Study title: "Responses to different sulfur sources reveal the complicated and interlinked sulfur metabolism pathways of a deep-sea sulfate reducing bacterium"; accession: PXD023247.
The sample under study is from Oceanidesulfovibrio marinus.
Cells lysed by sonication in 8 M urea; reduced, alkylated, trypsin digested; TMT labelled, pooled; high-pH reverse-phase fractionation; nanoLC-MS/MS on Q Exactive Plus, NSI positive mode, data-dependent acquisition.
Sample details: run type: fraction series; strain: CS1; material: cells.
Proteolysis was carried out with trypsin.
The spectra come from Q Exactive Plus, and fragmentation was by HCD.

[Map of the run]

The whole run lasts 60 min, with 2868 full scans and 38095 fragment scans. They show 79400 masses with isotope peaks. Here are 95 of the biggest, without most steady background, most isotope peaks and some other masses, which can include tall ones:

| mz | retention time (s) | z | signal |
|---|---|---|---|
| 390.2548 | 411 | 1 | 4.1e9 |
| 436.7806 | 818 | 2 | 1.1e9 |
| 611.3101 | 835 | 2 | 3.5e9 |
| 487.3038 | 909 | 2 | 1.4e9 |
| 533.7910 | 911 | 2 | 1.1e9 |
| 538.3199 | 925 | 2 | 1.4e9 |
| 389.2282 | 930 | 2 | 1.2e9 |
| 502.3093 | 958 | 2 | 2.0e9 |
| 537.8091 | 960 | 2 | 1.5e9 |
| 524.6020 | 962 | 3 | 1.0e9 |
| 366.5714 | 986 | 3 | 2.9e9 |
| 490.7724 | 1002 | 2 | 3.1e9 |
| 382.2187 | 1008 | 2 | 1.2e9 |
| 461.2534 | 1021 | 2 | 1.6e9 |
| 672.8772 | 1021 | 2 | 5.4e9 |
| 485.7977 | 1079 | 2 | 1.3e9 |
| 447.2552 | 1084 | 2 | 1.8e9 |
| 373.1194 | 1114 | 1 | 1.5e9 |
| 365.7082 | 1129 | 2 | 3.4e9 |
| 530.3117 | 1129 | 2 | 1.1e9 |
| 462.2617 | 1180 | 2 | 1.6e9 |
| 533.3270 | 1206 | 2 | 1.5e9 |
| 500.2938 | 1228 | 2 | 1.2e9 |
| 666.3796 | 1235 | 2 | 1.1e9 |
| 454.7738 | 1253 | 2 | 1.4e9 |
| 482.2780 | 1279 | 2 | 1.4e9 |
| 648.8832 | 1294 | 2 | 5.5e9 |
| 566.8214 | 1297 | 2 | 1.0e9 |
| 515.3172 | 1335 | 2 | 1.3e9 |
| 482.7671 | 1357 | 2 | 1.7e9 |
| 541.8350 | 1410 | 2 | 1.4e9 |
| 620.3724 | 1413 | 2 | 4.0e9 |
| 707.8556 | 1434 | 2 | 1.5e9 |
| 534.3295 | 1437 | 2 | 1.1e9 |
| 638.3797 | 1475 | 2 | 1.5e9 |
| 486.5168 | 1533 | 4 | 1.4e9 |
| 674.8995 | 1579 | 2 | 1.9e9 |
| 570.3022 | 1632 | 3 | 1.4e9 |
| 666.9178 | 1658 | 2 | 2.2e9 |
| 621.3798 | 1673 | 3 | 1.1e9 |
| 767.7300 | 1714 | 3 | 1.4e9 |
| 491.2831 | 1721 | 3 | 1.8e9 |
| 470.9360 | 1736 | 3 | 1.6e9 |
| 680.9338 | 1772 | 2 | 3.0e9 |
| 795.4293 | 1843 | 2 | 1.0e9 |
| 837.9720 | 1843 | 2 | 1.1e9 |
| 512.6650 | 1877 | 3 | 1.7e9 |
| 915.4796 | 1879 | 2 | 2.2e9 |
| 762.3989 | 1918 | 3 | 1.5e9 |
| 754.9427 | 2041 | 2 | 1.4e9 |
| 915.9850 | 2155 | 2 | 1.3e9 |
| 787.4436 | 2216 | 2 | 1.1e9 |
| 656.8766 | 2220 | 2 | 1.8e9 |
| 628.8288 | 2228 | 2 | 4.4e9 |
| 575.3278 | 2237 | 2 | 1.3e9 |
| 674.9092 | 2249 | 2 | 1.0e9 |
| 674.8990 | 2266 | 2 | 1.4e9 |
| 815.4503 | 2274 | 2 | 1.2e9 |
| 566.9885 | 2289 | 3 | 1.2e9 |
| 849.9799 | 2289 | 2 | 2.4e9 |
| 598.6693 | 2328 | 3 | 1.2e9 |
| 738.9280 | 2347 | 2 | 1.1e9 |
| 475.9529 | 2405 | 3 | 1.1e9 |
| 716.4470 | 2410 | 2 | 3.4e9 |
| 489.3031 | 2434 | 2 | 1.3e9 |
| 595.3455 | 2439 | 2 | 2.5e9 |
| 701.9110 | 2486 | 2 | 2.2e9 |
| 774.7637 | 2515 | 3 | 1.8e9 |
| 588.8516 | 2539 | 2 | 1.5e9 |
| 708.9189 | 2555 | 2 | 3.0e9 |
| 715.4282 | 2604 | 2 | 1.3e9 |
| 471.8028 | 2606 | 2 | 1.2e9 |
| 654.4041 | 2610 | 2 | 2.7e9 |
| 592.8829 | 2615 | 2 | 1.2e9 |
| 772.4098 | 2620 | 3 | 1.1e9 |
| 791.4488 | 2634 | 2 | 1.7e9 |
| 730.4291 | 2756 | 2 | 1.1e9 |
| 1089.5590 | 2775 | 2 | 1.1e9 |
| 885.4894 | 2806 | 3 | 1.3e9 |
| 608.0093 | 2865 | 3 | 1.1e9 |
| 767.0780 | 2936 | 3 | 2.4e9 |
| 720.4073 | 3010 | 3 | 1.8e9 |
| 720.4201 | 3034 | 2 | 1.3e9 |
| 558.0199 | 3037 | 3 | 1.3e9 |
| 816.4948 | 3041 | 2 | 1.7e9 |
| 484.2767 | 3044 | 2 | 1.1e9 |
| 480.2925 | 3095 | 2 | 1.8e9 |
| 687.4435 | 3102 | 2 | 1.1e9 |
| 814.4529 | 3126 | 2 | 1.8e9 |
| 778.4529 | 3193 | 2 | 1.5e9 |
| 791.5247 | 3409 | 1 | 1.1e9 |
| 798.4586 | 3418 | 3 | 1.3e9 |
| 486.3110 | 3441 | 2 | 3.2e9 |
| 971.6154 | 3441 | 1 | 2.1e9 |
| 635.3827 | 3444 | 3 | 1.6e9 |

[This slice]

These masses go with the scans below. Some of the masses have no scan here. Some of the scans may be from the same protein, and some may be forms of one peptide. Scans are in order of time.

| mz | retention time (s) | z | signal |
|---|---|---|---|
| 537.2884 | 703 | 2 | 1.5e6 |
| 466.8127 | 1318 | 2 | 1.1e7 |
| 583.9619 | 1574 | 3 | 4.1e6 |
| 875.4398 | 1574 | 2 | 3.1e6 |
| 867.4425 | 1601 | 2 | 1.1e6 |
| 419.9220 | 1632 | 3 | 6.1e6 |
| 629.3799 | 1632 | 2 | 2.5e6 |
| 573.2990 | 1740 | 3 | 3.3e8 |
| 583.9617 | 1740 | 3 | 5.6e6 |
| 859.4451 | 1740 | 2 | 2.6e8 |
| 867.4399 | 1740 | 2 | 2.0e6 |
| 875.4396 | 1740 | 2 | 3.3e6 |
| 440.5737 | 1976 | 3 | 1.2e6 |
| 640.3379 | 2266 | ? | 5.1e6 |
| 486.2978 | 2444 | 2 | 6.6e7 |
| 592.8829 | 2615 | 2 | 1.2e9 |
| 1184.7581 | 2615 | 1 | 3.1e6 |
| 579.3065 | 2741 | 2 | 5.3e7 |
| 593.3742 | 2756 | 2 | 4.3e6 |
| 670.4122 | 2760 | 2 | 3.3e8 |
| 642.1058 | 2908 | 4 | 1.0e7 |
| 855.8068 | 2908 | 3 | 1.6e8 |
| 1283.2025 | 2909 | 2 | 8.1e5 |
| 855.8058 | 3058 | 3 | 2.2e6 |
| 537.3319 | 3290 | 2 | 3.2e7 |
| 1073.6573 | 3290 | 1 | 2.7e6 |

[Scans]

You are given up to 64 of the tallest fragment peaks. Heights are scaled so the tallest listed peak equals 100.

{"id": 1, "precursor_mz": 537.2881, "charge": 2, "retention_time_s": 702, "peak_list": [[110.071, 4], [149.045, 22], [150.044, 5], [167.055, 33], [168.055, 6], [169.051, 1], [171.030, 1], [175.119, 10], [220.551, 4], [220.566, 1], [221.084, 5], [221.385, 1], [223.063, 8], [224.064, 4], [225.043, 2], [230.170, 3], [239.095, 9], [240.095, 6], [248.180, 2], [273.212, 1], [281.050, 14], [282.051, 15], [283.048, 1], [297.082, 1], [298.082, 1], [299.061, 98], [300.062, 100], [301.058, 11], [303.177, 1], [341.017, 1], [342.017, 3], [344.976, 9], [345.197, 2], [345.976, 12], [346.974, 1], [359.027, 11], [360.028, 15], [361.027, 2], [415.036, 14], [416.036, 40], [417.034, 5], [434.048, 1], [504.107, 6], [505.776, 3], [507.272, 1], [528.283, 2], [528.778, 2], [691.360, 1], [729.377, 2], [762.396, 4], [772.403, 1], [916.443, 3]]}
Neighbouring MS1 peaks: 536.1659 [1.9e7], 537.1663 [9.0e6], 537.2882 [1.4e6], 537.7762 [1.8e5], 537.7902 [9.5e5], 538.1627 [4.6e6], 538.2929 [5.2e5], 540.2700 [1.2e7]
Labelled peaks: y1 +R (175.119) | y7 (729.377) | b1 +[TMT6plex]-D (345.197) | b5 (691.360) | b6 +A (762.396) | prec-H2O^2+ (528.283) | prec-NH3^2+ (528.778) | Imm-H (110.071) | cleaved tag (230.170)
Assignment: [TMT6plex]-DAFGAAHR
Reliability: 0.40

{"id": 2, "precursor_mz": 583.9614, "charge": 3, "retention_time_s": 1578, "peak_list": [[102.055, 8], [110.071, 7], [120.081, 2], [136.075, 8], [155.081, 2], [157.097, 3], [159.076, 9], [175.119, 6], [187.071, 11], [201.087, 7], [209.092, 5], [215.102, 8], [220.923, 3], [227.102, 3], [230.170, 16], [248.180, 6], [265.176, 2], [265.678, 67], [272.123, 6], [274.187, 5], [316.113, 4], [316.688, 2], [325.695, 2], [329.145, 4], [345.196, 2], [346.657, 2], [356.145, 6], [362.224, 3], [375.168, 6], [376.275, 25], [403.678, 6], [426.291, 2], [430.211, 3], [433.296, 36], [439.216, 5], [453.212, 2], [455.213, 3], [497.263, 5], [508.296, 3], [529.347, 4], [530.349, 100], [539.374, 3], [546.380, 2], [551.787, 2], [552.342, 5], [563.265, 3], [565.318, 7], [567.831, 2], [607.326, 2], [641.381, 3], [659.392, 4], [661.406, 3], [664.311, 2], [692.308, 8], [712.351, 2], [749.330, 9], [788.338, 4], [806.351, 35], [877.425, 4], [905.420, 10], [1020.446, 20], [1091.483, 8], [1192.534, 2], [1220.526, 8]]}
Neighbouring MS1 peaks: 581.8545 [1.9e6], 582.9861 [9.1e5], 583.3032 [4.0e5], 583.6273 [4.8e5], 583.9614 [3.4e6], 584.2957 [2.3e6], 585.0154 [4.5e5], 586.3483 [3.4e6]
Labelled peaks: y1 +K[TMT6plex] (376.275) | y2 +G (433.296) | y3 +P (530.349) | y3^2+ (265.678) | y4 +E (659.392) | b1 +[TMT6plex]-D (345.196) | b2 +W[Dioxidation] (563.265) | b3 +E (692.308) | b4 +G (749.330) | b5 +G (806.351) | b6 +V (905.420) | b7 +D (1020.446) | b8 +A (1091.483) | b9 +E (1220.526) | y4-H2O (641.381) | b5-H2O (788.338) | a3 (664.311) | a6 (877.425) | a9 (1192.534) | internal PG (155.081) | internal GV (157.097) | internal EG-CO (159.076) | internal EG (187.071) | internal AE (201.087) | internal EP-H2O (209.092) | internal VD (215.102) | internal EP (227.102) | internal GVD (272.123) | internal DAE (316.113) | internal GGVD (329.145) | Imm-E (102.055) | cleaved tag (230.170)
Assignment: [TMT6plex]-DW[Dioxidation]EGGVDAEPGK[TMT6plex]
Reliability: 0.90

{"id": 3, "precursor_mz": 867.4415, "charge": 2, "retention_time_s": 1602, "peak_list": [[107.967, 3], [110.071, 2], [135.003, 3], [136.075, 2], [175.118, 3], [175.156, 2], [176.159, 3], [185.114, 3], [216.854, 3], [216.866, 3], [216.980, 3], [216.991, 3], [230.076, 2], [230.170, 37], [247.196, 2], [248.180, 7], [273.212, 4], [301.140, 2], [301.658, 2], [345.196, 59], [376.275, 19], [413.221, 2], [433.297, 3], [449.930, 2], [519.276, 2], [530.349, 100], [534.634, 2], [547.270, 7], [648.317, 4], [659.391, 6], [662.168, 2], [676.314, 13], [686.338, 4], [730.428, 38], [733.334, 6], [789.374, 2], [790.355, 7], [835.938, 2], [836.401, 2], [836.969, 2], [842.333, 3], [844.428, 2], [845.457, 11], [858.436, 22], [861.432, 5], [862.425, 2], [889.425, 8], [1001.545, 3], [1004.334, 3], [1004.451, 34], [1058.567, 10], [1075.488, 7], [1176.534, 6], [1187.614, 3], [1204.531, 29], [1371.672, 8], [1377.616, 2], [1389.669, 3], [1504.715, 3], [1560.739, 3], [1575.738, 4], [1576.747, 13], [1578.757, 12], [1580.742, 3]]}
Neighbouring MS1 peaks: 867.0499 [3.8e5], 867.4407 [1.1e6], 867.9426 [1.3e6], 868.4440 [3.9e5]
Compared with scan 2, the neutral mass is about 15.99 Da lighter. The peaks in common include that scan's b1, y1, y2, y3 and y4. Moved by the same mass: that scan's b2 to 547.270, b3 to 676.314, b4 to 733.334, b5 to 790.355, b6 to 889.425.
Labelled peaks: y1 +K[TMT6plex] (376.275) | y2 +G (433.297) | y3 +P (530.349) | y4 +E (659.391) | y5 +A (730.428) | y6 +D (845.457) | y8 +GV (1001.545) | y9 +G (1058.567) | y10 +E (1187.614) | b1 +[TMT6plex]-D (345.196) | b2 +W[Oxidation] (547.270) | b3 +E (676.314) | b4 +G (733.334) | b5 +G (790.355) | b6 +V (889.425) | b7 +D (1004.451) | b8 +A (1075.488) | b9 +E (1204.531) | y11-H2O (1371.672) | y11-H2O^2+ (686.338) | a2 (519.276) | a3 (648.317) | a6 (861.432) | a9 (1176.534) | prec-H2O^2+ (858.436) | cleaved tag (230.170)
Assignment: [TMT6plex]-DW[Oxidation]EGGVDAEPGK[TMT6plex]
Reliability: 0.90

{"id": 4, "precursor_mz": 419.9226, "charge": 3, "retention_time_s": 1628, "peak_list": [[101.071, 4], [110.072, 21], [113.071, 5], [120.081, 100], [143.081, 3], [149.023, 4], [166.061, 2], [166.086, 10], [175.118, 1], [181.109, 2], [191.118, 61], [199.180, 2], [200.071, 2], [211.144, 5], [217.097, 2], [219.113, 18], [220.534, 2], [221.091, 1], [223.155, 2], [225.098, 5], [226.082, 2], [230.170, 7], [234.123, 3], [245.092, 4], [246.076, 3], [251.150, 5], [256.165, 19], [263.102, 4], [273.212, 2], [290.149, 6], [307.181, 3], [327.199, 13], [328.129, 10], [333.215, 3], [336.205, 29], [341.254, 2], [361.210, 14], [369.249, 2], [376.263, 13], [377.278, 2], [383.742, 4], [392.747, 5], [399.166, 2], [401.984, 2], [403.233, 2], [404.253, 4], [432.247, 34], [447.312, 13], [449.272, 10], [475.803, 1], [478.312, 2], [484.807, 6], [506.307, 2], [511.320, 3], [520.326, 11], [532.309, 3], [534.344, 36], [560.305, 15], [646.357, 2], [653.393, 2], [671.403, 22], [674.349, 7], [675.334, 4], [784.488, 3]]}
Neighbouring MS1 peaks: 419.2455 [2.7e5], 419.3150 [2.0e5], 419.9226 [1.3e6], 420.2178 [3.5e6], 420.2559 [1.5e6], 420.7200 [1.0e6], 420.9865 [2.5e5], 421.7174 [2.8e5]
Labelled peaks: y2 +AK[TMT6plex] (447.312) | y3 +S (534.344) | y4 +H (671.403) | y4^2+ (336.205) | y5 +I (784.488) | y5^2+ (392.747) | y7^2+ +AL (484.807) | y8^2+ +A (520.326) | b2 +AF (219.113) | b3 +A (290.149) | y4-H2O (653.393) | y4-H2O^2+ (327.199) | y5-H2O^2+ (383.742) | y7-H2O^2+ (475.803) | y8-H2O^2+ (511.320) | a2 (191.118) | internal AA (143.081) | internal IH-CO (223.155) | internal HS (225.098) | internal IH (251.150) | internal AAL (256.165) | internal AALI (369.249) | internal FAAL (403.233) | Imm-H (110.072) | Imm-F (120.081) | cleaved tag (230.170)
Assignment: AFAALIHSAK[TMT6plex]
Reliability: 0.99

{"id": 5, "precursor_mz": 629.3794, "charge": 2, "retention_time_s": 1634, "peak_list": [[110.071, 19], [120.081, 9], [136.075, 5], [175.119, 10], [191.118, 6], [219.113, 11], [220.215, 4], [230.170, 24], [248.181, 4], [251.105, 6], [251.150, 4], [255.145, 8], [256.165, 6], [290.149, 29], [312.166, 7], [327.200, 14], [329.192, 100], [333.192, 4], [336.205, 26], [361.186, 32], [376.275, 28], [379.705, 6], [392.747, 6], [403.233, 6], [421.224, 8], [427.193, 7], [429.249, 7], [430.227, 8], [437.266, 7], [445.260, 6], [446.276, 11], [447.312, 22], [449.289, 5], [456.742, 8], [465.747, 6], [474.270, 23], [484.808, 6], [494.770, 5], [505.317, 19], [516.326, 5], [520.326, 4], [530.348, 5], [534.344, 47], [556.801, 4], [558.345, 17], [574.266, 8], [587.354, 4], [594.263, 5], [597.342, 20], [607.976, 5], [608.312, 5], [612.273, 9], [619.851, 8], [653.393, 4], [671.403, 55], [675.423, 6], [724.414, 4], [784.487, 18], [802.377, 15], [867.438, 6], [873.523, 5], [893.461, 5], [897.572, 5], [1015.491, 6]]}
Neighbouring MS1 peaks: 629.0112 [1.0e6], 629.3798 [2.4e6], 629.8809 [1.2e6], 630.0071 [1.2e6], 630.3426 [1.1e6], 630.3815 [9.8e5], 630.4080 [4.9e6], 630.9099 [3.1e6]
The same neutral mass as scan 4, at another charge and at about the same time. Shared peaks include scan 4's b3, y2, y3, y4, y5, y5^2+, y7^2+ and y8^2+.
Labelled peaks: y1 +K[TMT6plex] (376.275) | y2 +A (447.312) | y3 +S (534.344) | y4 +H (671.403) | y5 +I (784.487) | y5^2+ (392.747) | y6 +L (897.572) | y6^2+ (449.289) | y7^2+ +A (484.808) | y8^2+ +A (520.326) | b2 +AF (219.113) | b3 +A (290.149) | b4 +A (361.186) | b5 +L (474.270) | b6 +I (587.354) | b7 +H (724.414) | y4-H2O (653.393) | a2 (191.118) | a4 (333.192) | a5 (446.276) | internal IH (251.150) | internal AAL (256.165) | internal FAAL (403.233) | Imm-H (110.071) | Imm-F (120.081) | cleaved tag (230.170)
Assignment: AFAALIHSAK[TMT6plex]
Reliability: 0.99

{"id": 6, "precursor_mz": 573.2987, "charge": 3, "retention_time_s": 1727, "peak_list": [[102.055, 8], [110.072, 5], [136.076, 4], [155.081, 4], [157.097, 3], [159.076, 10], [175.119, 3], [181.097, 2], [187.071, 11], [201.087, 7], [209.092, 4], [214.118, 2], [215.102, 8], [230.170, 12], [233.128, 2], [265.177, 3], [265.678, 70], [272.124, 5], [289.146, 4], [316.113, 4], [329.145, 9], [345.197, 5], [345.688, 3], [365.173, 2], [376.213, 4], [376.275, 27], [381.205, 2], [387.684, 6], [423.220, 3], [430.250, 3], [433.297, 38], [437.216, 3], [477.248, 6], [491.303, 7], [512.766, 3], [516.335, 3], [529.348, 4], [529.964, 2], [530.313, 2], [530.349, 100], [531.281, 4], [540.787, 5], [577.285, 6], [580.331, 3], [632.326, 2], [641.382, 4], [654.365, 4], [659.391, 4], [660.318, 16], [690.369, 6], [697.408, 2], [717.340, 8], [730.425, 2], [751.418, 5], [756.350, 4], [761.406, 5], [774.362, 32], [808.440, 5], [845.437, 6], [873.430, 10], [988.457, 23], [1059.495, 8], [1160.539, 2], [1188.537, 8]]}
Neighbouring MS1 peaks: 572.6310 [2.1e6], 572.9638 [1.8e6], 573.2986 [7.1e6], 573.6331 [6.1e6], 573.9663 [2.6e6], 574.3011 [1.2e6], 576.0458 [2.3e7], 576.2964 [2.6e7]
Against scan 3, the neutral mass is about 15.99 Da lighter. Recurring here: scan 3's b1, y1, y2, y3, y4 and y5. Moved by the same mass: scan 3's b2 to 531.281, b3 to 660.318, b4 to 717.340, b5 to 774.362, b6 to 873.430.
Labelled peaks: y1 +K[TMT6plex] (376.275) | y2 +G (433.297) | y3 +P (530.349) | y3^2+ (265.678) | y4 +E (659.391) | y5 +A (730.425) | b1 +[TMT6plex]-D (345.197) | b2 +W (531.281) | b3 +E (660.318) | b4 +G (717.340) | b5 +G (774.362) | b6 +V (873.430) | b7 +D (988.457) | b8 +A (1059.495) | b9 +E (1188.537) | y4-H2O (641.382) | b5-H2O (756.350) | a3 (632.326) | a6 (845.437) | a9 (1160.539) | internal PG (155.081) | internal GV (157.097) | internal EG-CO (159.076) | internal EG (187.071) | internal AE (201.087) | internal GGV (214.118) | internal VD (215.102) | internal GVD (272.124) | internal DAE (316.113) | internal GGVD (329.145) | Imm-E (102.055) | cleaved tag (230.170)
Assignment: [TMT6plex]-DWEGGVDAEPGK[TMT6plex]
Reliability: 0.99

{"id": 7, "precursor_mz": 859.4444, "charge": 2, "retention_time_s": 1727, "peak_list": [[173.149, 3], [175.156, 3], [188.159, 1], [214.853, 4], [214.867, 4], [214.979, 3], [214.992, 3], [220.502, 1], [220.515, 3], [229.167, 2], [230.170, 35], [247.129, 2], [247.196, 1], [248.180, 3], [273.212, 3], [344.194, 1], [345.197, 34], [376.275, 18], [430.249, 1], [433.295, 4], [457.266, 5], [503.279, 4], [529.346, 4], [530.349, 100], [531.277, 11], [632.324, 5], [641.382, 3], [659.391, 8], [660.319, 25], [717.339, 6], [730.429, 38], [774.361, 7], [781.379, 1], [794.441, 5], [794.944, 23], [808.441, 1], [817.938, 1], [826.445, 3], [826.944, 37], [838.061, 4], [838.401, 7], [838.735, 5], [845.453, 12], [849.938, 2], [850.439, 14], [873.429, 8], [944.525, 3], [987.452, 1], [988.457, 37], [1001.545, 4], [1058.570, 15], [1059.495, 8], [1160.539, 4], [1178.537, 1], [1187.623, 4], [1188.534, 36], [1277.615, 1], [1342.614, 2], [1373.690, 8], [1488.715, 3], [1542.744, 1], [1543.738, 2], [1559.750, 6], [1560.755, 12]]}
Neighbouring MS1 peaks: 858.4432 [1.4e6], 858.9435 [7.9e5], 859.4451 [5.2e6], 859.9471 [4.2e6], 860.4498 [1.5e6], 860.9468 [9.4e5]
The same neutral mass as scan 6, at another charge and at about the same time. Shared peaks include that scan's b7, b8, b9, y1, y2, y3, y4 and y5.
Labelled peaks: y1 +K[TMT6plex] (376.275) | y2 +G (433.295) | y3 +P (530.349) | y4 +E (659.391) | y5 +A (730.429) | y6 +D (845.453) | y7 +V (944.525) | y8 +G (1001.545) | y9 +G (1058.570) | y11 +WE (1373.690) | b1 +[TMT6plex]-D (345.197) | b2 +W (531.277) | b3 +E (660.319) | b4 +G (717.339) | b5 +G (774.361) | b6 +V (873.429) | b7 +D (988.457) | b8 +A (1059.495) | b9 +E (1188.534) | b11 +PG (1342.614) | y4-H2O (641.382) | a2 (503.279) | a3 (632.324) | a9 (1160.539) | prec-H2O^2+ (850.439) | cleaved tag (230.170)
Assignment: [TMT6plex]-DWEGGVDAEPGK[TMT6plex]
Reliability: 0.99

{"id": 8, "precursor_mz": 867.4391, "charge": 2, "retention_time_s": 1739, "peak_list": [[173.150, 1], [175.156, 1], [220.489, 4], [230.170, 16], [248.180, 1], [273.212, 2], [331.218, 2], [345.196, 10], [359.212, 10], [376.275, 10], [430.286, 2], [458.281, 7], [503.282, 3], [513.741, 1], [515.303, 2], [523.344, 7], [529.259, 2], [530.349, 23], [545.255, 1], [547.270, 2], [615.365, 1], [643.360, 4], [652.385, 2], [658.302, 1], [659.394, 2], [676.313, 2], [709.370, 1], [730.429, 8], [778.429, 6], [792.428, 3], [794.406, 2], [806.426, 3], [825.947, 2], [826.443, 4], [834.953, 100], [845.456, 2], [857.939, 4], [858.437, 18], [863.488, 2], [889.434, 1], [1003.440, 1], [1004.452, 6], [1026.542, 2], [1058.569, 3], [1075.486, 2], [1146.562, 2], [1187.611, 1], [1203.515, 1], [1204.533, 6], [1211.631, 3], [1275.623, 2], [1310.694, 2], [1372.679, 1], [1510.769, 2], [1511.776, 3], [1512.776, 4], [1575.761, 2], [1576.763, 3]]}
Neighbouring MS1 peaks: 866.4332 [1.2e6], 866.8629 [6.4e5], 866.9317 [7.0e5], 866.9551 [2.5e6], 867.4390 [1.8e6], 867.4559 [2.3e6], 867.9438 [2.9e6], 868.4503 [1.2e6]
The same precursor as scan 3, but 2 min later. The peaks in common include scan 3's b9, y1, y3, y4, y5, y6, y9 and y10.
Labelled peaks: y1 +K[TMT6plex] (376.275) | y3 +PG (530.349) | y4 +E (659.394) | y5 +A (730.429) | y6 +D (845.456) | y9 +GGV (1058.569) | y10 +E (1187.611) | b1 +[TMT6plex]-D (345.196) | b2 +W[Oxidation] (547.270) | b3 +E (676.313) | b7 (1004.452) | b8 +A (1075.486) | b9 +E (1204.533) | b2-H2O (529.259) | b3-H2O (658.302) | prec-H2O^2+ (858.437) | cleaved tag (230.170)
Assignment: [TMT6plex]-DW[Oxidation]EGGVDAEPGK[TMT6plex]
Reliability: 0.90

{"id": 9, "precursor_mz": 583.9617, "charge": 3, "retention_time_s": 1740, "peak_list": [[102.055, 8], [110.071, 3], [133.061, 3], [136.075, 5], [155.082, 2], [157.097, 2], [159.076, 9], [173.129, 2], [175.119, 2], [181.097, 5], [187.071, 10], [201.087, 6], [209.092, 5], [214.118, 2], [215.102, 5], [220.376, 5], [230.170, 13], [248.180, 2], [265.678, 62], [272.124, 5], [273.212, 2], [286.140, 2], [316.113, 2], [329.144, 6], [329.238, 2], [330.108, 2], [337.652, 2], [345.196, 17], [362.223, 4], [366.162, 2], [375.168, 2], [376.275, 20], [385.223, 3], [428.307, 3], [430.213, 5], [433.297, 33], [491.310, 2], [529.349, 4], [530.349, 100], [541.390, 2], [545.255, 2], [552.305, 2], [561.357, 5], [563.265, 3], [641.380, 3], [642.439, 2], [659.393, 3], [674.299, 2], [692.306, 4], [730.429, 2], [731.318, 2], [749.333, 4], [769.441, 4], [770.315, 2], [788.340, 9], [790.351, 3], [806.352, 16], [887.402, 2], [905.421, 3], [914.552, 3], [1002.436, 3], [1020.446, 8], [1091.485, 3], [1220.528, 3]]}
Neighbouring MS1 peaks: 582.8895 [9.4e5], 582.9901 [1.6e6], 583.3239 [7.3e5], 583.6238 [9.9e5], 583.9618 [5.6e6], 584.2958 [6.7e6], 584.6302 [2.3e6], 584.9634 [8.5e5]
Same precursor as scan 2, but 3 min later. Shared peaks include that scan's b7, b8, b9, y1, y2, y3, y3^2+ and y4.
Labelled peaks: y1 +K[TMT6plex] (376.275) | y2 +G (433.297) | y3 +P (530.349) | y3^2+ (265.678) | y4 +E (659.393) | y5 +A (730.429) | b1 +[TMT6plex]-D (345.196) | b2 +W[Dioxidation] (563.265) | b3 +E (692.306) | b4 +G (749.333) | b5 +G (806.352) | b6 +V (905.421) | b7 +D (1020.446) | b8 +A (1091.485) | b9 +E (1220.528) | y4-H2O (641.380) | b2-H2O (545.255) | b3-H2O (674.299) | b4-H2O (731.318) | b5-H2O (788.340) | b6-H2O (887.402) | b7-H2O (1002.436) | internal PG (155.082) | internal GV (157.097) | internal EG-CO (159.076) | internal EG (187.071) | internal AE (201.087) | internal GGV (214.118) | internal VD (215.102) | internal GVD (272.124) | internal VDA (286.140) | internal DAE (316.113) | internal GGVD (329.144) | Imm-E (102.055) | cleaved tag (230.170)
Assignment: [TMT6plex]-DW[Dioxidation]EGGVDAEPGK[TMT6plex]
Reliability: 0.90

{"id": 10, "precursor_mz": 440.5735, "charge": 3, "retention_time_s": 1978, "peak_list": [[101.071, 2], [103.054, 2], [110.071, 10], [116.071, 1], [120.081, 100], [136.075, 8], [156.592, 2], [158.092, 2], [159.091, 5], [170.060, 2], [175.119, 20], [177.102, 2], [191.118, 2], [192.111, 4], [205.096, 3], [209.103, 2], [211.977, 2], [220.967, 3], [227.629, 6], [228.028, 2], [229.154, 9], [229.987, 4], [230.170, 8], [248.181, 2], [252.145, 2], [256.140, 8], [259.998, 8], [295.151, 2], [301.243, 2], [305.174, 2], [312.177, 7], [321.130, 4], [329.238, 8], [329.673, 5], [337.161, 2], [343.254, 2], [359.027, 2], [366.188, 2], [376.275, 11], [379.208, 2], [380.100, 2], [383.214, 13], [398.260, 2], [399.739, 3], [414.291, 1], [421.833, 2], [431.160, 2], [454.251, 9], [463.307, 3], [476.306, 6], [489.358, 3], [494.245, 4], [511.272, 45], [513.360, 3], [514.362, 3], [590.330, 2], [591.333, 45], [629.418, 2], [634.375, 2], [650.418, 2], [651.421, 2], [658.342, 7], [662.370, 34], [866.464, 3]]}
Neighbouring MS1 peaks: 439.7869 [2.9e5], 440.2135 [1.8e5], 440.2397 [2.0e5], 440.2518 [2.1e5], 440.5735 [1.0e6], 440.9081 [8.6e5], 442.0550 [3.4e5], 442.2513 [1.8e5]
Labelled peaks: y1 +R (175.119) | y2 +H (312.177) | y2^2+ (156.592) | y3 +A (383.214) | y3^2+ (192.111) | y4 +A (454.251) | y4^2+ (227.629) | y5 +G (511.272) | y5^2+ (256.140) | y6 +F (658.342) | y6^2+ (329.673) | b1 +[TMT6plex]-V (329.238) | b2 +F (476.306) | b3 +D (591.333) | b4 +A (662.370) | b6 +FG (866.464) | y1-NH3 (158.092) | y2-NH3 (295.151) | y3-NH3 (366.188) | y5-NH3 (494.245) | a1 (301.243) | a4 (634.375) | internal FG-CO (177.102) | internal FG (205.096) | internal AH (209.103) | internal GAAH (337.161) | Imm-H (110.071) | Imm-F (120.081) | cleaved tag (230.170)
Assignment: [TMT6plex]-VFDAFGAAHR
Reliability: 0.99

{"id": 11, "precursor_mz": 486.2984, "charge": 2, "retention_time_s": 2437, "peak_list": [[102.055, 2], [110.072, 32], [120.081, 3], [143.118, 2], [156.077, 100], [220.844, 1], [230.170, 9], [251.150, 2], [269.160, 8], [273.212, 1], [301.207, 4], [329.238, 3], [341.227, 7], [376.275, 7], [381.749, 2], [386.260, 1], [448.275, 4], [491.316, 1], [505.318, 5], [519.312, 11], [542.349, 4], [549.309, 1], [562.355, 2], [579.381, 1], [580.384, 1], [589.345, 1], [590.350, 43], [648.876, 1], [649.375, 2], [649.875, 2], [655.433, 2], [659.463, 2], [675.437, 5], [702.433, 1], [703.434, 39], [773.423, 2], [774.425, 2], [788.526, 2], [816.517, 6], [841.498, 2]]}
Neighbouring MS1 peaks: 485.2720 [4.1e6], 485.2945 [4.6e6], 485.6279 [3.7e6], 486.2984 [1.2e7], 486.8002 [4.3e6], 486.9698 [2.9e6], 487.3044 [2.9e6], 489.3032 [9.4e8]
Labelled peaks: y1 +H (156.077) | y2 +I (269.160) | b1 +[TMT6plex]-A (301.207) | b2 +F (448.275) | b3 +A (519.312) | b4 +A (590.350) | b5 +L (703.434) | b6 +I (816.517) | y2-H2O (251.150) | a1 (273.212) | a3 (491.316) | a4 (562.355) | a5 (675.437) | a6 (788.526) | Imm-H (110.072) | Imm-F (120.081) | cleaved tag (230.170)
Assignment: [TMT6plex]-AFAALIH
Reliability: 0.98

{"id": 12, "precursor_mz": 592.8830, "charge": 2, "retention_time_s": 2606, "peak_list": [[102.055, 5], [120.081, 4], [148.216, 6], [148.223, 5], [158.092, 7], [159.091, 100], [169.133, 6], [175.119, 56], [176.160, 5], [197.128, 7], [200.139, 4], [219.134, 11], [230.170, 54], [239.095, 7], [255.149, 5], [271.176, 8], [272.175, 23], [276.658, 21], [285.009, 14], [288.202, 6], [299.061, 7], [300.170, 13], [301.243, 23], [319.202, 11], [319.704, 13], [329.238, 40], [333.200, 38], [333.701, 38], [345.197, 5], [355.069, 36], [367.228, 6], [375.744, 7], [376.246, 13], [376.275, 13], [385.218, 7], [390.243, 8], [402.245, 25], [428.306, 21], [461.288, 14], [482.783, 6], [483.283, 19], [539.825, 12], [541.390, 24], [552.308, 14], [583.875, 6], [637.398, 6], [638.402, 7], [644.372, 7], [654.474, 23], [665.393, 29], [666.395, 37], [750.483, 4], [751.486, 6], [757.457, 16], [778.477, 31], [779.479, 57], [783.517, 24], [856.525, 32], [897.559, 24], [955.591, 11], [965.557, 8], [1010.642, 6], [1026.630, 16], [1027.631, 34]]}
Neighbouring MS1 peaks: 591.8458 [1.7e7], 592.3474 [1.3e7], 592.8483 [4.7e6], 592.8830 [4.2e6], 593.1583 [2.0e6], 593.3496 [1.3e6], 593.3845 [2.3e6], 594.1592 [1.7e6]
Labelled peaks: y1 +R (175.119) | y2 +I (288.202) | y3 +N (402.245) | y5 +LE (644.372) | y6 +L (757.457) | y7 +V (856.525) | b1 +[TMT6plex]-V (329.238) | b2 +V (428.306) | b3 +L (541.390) | b4 +L (654.474) | b5 +E (783.517) | b6 +N (897.559) | b7 +I (1010.642) | y1-NH3 (158.092) | y2-NH3 (271.176) | y3-NH3 (385.218) | a1 (301.243) | prec-H2O^2+ (583.875) | Imm-E (102.055) | cleaved tag (230.170)
Assignment: [TMT6plex]-VVLLENIR
Reliability: 0.99

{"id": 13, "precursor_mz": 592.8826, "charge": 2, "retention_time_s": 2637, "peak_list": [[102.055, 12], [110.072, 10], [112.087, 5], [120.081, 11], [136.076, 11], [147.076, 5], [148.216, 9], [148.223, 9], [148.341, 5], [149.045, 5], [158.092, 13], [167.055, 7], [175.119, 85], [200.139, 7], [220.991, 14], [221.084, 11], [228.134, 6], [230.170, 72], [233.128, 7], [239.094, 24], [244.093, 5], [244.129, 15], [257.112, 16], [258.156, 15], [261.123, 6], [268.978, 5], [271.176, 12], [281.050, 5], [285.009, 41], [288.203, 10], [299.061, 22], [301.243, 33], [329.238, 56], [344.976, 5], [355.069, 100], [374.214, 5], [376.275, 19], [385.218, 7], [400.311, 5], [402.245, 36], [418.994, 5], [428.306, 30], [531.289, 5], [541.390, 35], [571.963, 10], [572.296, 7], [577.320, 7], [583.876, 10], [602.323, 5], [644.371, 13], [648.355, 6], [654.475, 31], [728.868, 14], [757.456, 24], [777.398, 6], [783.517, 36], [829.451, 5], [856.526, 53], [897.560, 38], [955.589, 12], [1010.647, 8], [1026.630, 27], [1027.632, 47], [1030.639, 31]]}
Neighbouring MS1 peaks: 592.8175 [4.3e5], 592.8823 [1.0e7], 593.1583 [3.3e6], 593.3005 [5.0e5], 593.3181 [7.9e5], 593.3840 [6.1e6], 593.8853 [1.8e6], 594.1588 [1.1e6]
The same precursor as scan 12. The peaks in common include scan 12's b6, b7, y1, y2, y3, y5, y6 and y7.
Labelled peaks: y1 +R (175.119) | y2 +I (288.203) | y3 +N (402.245) | y4 +E (531.289) | y5 +L (644.371) | y6 +L (757.456) | y7 +V (856.526) | b1 +[TMT6plex]-V (329.238) | b2 +V (428.306) | b3 +L (541.390) | b4 +L (654.475) | b5 +E (783.517) | b6 +N (897.560) | b7 +I (1010.647) | y1-NH3 (158.092) | y2-NH3 (271.176) | y3-NH3 (385.218) | a1 (301.243) | a2 (400.311) | prec-H2O^2+ (583.876) | internal NI-CO (200.139) | internal NI (228.134) | internal EN (244.093) | Imm-E (102.055) | Imm-R-NH3 (112.087) | cleaved tag (230.170)
Assignment: [TMT6plex]-VVLLENIR
Reliability: 0.99

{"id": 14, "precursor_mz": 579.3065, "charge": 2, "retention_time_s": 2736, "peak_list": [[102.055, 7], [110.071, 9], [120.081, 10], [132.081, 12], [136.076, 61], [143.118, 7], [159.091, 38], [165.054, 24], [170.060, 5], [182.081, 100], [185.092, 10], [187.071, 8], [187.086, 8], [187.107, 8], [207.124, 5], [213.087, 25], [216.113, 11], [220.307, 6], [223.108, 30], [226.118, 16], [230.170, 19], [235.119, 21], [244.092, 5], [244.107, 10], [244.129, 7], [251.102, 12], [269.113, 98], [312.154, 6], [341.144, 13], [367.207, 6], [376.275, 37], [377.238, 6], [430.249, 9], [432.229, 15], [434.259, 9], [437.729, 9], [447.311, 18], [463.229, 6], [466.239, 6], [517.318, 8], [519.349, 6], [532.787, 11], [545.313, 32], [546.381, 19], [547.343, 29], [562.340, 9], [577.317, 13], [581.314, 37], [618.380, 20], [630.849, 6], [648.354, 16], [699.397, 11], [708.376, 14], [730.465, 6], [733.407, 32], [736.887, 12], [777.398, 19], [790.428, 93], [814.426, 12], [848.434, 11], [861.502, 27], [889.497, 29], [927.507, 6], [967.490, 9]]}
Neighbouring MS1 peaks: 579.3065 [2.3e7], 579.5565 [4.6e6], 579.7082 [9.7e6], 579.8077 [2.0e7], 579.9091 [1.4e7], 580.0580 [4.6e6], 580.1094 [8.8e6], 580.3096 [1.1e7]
Labelled peaks: y1 +Y (182.081) | y2 +S (269.113) | b1 +[TMT6plex]-F (377.238) | b2 +G (434.259) | b3 +L (547.343) | b4 +A (618.380) | b5 +D (733.407) | b6 +G (790.428) | b7 +V (889.497) | y2-H2O (251.102) | a3 (519.349) | a7 (861.502) | internal AD (187.071) | internal VS (187.107) | internal GVS-H2O (226.118) | internal ADG (244.092) | internal GVS (244.129) | Imm-F (120.081) | Imm-Y (136.076) | cleaved tag (230.170)
Assignment: [TMT6plex]-FGLADGVSY
Reliability: 0.99

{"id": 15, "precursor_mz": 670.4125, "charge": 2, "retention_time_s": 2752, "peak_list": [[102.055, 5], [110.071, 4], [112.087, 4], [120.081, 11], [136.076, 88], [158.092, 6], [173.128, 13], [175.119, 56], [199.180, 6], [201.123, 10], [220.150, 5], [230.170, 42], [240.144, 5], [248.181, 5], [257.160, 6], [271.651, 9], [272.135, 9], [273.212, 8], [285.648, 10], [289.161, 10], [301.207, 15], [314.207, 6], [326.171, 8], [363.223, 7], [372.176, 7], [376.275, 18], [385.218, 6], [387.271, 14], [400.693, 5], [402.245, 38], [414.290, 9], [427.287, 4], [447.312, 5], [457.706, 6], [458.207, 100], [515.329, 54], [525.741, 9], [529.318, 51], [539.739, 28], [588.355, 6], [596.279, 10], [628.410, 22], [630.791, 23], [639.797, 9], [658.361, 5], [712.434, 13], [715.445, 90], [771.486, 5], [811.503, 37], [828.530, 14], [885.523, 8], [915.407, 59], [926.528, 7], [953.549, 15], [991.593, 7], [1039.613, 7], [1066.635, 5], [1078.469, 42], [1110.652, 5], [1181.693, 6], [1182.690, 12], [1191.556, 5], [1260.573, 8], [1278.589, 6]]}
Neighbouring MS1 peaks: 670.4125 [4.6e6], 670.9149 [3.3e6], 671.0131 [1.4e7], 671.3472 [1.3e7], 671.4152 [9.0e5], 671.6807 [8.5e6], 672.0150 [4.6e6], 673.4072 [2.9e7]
Labelled peaks: y1 +R (175.119) | y3 +LV (387.271) | y6 +PVE (712.434) | y7 +V (811.503) | y8 +D (926.528) | y9 +L (1039.613) | b1 +[TMT6plex]-A (301.207) | b2 +L (414.290) | b3 +D (529.318) | b7 (953.549) | b8 +L (1066.635) | y1-NH3 (158.092) | y2-NH3 (257.160) | a1 (273.212) | internal PVE (326.171) | Imm-E (102.055) | Imm-R-NH3 (112.087) | cleaved tag (230.170)
Assignment: [TMT6plex]-ALDVPVELVR
Reliability: 0.99

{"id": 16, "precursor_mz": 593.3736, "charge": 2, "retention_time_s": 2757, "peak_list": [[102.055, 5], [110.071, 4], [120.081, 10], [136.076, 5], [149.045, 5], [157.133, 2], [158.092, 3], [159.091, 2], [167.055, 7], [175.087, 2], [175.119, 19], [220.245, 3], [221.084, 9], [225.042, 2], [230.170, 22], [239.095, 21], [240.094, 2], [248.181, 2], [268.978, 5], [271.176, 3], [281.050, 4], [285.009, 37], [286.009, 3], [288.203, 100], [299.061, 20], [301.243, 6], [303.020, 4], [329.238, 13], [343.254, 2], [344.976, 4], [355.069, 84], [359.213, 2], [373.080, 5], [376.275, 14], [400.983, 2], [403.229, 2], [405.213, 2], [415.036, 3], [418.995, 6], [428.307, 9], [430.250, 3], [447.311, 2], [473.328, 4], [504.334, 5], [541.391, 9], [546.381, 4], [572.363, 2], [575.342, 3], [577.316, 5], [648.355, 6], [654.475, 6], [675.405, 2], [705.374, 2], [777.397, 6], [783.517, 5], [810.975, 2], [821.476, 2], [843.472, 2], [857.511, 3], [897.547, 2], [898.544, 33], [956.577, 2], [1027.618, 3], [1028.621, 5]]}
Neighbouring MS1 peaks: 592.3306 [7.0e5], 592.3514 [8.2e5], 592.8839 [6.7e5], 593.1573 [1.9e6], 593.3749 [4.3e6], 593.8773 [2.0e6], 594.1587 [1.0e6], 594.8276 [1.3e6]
Against scan 12, this peptide measures about 0.98 Da heavier. Recurring here: that scan's b1, b2, b3, b4, b5, y1 and y2. Moved by the same mass: scan 12's b6 to 898.544, y3 to 403.229, y7 to 857.511.
Labelled peaks: y1 +R (175.119) | y2 +I (288.203) | y3 +N[Deamidated] (403.229) | y7 (857.511) | b1 +[TMT6plex]-V (329.238) | b2 +V (428.307) | b3 +L (541.391) | b4 +L (654.475) | b5 +E (783.517) | b6 +N[Deamidated] (898.544) | y1-NH3 (158.092) | y2-NH3 (271.176) | a1 (301.243) | Imm-E (102.055) | cleaved tag (230.170)
Assignment: [TMT6plex]-VVLLEN[Deamidated]IR
Reliability: 0.99

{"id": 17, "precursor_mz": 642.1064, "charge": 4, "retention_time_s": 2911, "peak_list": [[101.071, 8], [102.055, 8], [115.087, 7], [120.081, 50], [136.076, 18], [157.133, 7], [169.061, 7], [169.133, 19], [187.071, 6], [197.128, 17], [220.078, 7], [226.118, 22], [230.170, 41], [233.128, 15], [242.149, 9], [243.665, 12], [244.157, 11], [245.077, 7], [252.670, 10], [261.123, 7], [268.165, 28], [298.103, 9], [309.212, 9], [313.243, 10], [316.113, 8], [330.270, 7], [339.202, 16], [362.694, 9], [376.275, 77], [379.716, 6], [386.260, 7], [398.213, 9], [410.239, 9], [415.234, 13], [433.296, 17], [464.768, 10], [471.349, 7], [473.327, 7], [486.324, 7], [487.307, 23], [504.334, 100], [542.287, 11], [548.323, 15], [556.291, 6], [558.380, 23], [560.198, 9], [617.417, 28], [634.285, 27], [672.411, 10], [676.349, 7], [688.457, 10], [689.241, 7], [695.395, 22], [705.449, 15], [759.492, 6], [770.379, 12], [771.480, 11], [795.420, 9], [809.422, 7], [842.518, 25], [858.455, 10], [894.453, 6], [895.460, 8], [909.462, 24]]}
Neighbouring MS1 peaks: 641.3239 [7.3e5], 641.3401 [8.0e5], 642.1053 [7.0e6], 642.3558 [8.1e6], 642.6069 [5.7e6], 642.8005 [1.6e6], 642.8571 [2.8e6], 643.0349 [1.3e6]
Labelled peaks: y1 +K[TMT6plex] (376.275) | y2 +Q (504.334) | y2^2+ (252.670) | y3 +L (617.417) | y3^2+ (309.212) | y4 +A (688.457) | y5 +A (759.492) | b2 +EG (187.071) | b3 +E (316.113) | b11^2+ (770.379) | y2-H2O (486.324) | y2-NH3 (487.307) | y2-NH3^2+ (244.157) | b2-H2O (169.061) | b3-H2O (298.103) | b5-H2O (560.198) | b6-H2O (689.241) | a1 (102.055) | internal PV-CO (169.133) | internal PV (197.128) | internal LQ (242.149) | internal DE (245.077) | internal PVA (268.165) | internal PVAA (339.202) | internal PVAAA (410.239) | internal LK[TMT6plex] (471.349) | internal SLK[TMT6plex] (558.380) | internal FSLK[TMT6plex] (705.449) | Imm-Q (101.071) | Imm-F (120.081) | cleaved tag (230.170)
Assignment: EGEFDEQFSLK[TMT6plex]PVAAALQK[TMT6plex]
Reliability: 0.90

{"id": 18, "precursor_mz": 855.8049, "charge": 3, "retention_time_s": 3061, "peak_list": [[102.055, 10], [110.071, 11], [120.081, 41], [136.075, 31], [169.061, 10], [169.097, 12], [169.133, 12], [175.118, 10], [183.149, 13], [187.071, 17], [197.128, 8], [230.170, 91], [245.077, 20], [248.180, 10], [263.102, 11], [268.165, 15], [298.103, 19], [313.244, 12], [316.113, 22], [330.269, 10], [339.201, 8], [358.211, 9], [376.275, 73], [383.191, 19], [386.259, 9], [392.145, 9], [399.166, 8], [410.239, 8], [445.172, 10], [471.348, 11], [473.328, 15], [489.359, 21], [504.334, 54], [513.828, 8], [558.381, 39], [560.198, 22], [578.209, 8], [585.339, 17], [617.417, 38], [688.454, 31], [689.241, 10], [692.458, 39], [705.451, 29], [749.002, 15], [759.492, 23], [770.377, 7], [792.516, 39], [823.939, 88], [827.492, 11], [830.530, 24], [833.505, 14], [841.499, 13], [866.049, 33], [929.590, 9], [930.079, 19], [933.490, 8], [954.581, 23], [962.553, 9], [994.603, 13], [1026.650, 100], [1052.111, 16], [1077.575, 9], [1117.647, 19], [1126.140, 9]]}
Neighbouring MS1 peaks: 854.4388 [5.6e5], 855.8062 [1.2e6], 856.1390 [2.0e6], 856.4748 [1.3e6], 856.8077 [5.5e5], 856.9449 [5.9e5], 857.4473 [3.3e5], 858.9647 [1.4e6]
The same neutral mass as scan 17, at another charge, but 2 min later. Shared peaks include scan 17's b2, b3, b11^2+, y1, y2, y3, y4 and y5.
Labelled peaks: y1 +K[TMT6plex] (376.275) | y2 +Q (504.334) | y3 +L (617.417) | y4 +A (688.454) | y5 +A (759.492) | y6 +A (830.530) | y7 +V (929.590) | y8 +P (1026.650) | y8^2+ (513.828) | y9^2+ +K[TMT6plex] (692.458) | y10^2+ +L (749.002) | y11^2+ +S (792.516) | y12^2+ +F (866.049) | y13^2+ +Q (930.079) | y14^2+ +E (994.603) | y15^2+ +D (1052.111) | b2 +EG (187.071) | b3 +E (316.113) | b5 +FD (578.209) | b11^2+ (770.377) | b2-H2O (169.061) | b3-H2O (298.103) | b4-H2O (445.172) | b5-H2O (560.198) | b6-H2O (689.241) | a1 (102.055) | internal PV-CO (169.133) | internal PV (197.128) | internal DE (245.077) | internal FD (263.102) | internal PVA (268.165) | internal PVAA (339.201) | internal EFD (392.145) | internal PVAAA (410.239) | internal LK[TMT6plex] (471.348) | internal SLK[TMT6plex] (558.381) | internal FSLK[TMT6plex] (705.451) | Imm-F (120.081) | cleaved tag (230.170)
Assignment: EGEFDEQFSLK[TMT6plex]PVAAALQK[TMT6plex]
Reliability: 0.99

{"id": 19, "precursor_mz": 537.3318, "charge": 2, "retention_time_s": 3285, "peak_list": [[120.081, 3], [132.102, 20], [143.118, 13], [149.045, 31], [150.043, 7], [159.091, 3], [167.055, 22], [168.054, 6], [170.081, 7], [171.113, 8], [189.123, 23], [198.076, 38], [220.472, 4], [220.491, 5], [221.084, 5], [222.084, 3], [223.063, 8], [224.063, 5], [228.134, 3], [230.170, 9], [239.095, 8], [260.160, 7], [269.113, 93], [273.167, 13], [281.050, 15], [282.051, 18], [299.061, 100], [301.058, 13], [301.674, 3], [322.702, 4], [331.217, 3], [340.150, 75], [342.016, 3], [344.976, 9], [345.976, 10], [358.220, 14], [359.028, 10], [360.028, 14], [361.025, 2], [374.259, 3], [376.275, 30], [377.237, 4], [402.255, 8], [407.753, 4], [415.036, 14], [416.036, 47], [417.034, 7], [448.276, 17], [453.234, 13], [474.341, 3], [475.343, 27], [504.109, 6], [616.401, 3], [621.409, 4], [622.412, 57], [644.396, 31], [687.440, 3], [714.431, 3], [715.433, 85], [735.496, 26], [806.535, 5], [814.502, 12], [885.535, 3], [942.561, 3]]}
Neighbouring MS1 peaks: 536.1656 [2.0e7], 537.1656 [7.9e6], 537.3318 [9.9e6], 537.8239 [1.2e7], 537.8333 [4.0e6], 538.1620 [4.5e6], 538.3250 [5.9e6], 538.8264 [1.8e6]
Labelled peaks: y1 +L (132.102) | y2 +G (189.123) | y3 +A (260.160) | b1 +[TMT6plex]-F (377.237) | b2 +A (448.276) | b4 +PV (644.396) | b5 +A (715.433) | b6 +V (814.502) | b7 +A (885.535) | b8 +G (942.561) | y2-H2O (171.113) | a4 (616.401) | a5 (687.440) | Imm-F (120.081) | cleaved tag (230.170)
Assignment: [TMT6plex]-FAPVAVAGL
Reliability: 0.99

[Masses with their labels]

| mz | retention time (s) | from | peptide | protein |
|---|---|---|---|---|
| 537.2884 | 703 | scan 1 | [TMT6plex]-DAFGAAHR (only a guess) | pgk, if the peptide is right |
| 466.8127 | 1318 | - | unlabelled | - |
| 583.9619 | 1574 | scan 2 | [TMT6plex]-DW[Dioxidation]EGGVDAEPGK[TMT6plex] | pgk |
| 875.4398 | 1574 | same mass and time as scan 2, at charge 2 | [TMT6plex]-DW[Dioxidation]EGGVDAEPGK[TMT6plex] | pgk |
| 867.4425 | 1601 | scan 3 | [TMT6plex]-DW[Oxidation]EGGVDAEPGK[TMT6plex] | pgk |
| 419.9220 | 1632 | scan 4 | AFAALIHSAK[TMT6plex] | pgk |
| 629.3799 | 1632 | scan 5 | AFAALIHSAK[TMT6plex] | pgk |
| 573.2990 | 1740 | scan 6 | [TMT6plex]-DWEGGVDAEPGK[TMT6plex] | pgk |
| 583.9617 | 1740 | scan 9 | [TMT6plex]-DW[Dioxidation]EGGVDAEPGK[TMT6plex] | pgk |
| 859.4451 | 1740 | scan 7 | [TMT6plex]-DWEGGVDAEPGK[TMT6plex] | pgk |
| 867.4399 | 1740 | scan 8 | [TMT6plex]-DW[Oxidation]EGGVDAEPGK[TMT6plex] | pgk |
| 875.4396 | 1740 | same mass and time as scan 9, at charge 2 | [TMT6plex]-DW[Dioxidation]EGGVDAEPGK[TMT6plex] | pgk |
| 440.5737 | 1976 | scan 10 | [TMT6plex]-VFDAFGAAHR | pgk |
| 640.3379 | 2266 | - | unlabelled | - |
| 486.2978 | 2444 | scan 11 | [TMT6plex]-AFAALIH | pgk |
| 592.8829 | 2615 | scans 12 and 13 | [TMT6plex]-VVLLENIR | pgk |
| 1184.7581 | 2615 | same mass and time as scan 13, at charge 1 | [TMT6plex]-VVLLENIR | pgk |
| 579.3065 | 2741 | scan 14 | [TMT6plex]-FGLADGVSY | pgk |
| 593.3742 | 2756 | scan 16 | [TMT6plex]-VVLLEN[Deamidated]IR | pgk |
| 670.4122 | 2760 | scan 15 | [TMT6plex]-ALDVPVELVR | pgk |
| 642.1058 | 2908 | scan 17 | EGEFDEQFSLK[TMT6plex]PVAAALQK[TMT6plex] | pgk |
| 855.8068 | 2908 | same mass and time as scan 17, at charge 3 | EGEFDEQFSLK[TMT6plex]PVAAALQK[TMT6plex] | pgk |
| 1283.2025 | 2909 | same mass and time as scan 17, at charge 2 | EGEFDEQFSLK[TMT6plex]PVAAALQK[TMT6plex] | pgk |
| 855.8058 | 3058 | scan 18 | EGEFDEQFSLK[TMT6plex]PVAAALQK[TMT6plex] | pgk |
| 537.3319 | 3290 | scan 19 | [TMT6plex]-FAPVAVAGL | pgk |
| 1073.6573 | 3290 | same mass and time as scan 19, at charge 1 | [TMT6plex]-FAPVAVAGL | pgk |

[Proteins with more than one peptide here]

- Scans 2, 3, 4, 5, 6, 7, 8, 9, 10, 11, 12, 13, 14, 15, 16, 17, 18 and 19: 9 peptides of Phosphoglycerate kinase (pgk, A0A6P1ZLI5). These scans cover residues 65-113, 137-146, 157-165, 298-307 and 355-363 of its 392 residues. Scan 1 may belong here too.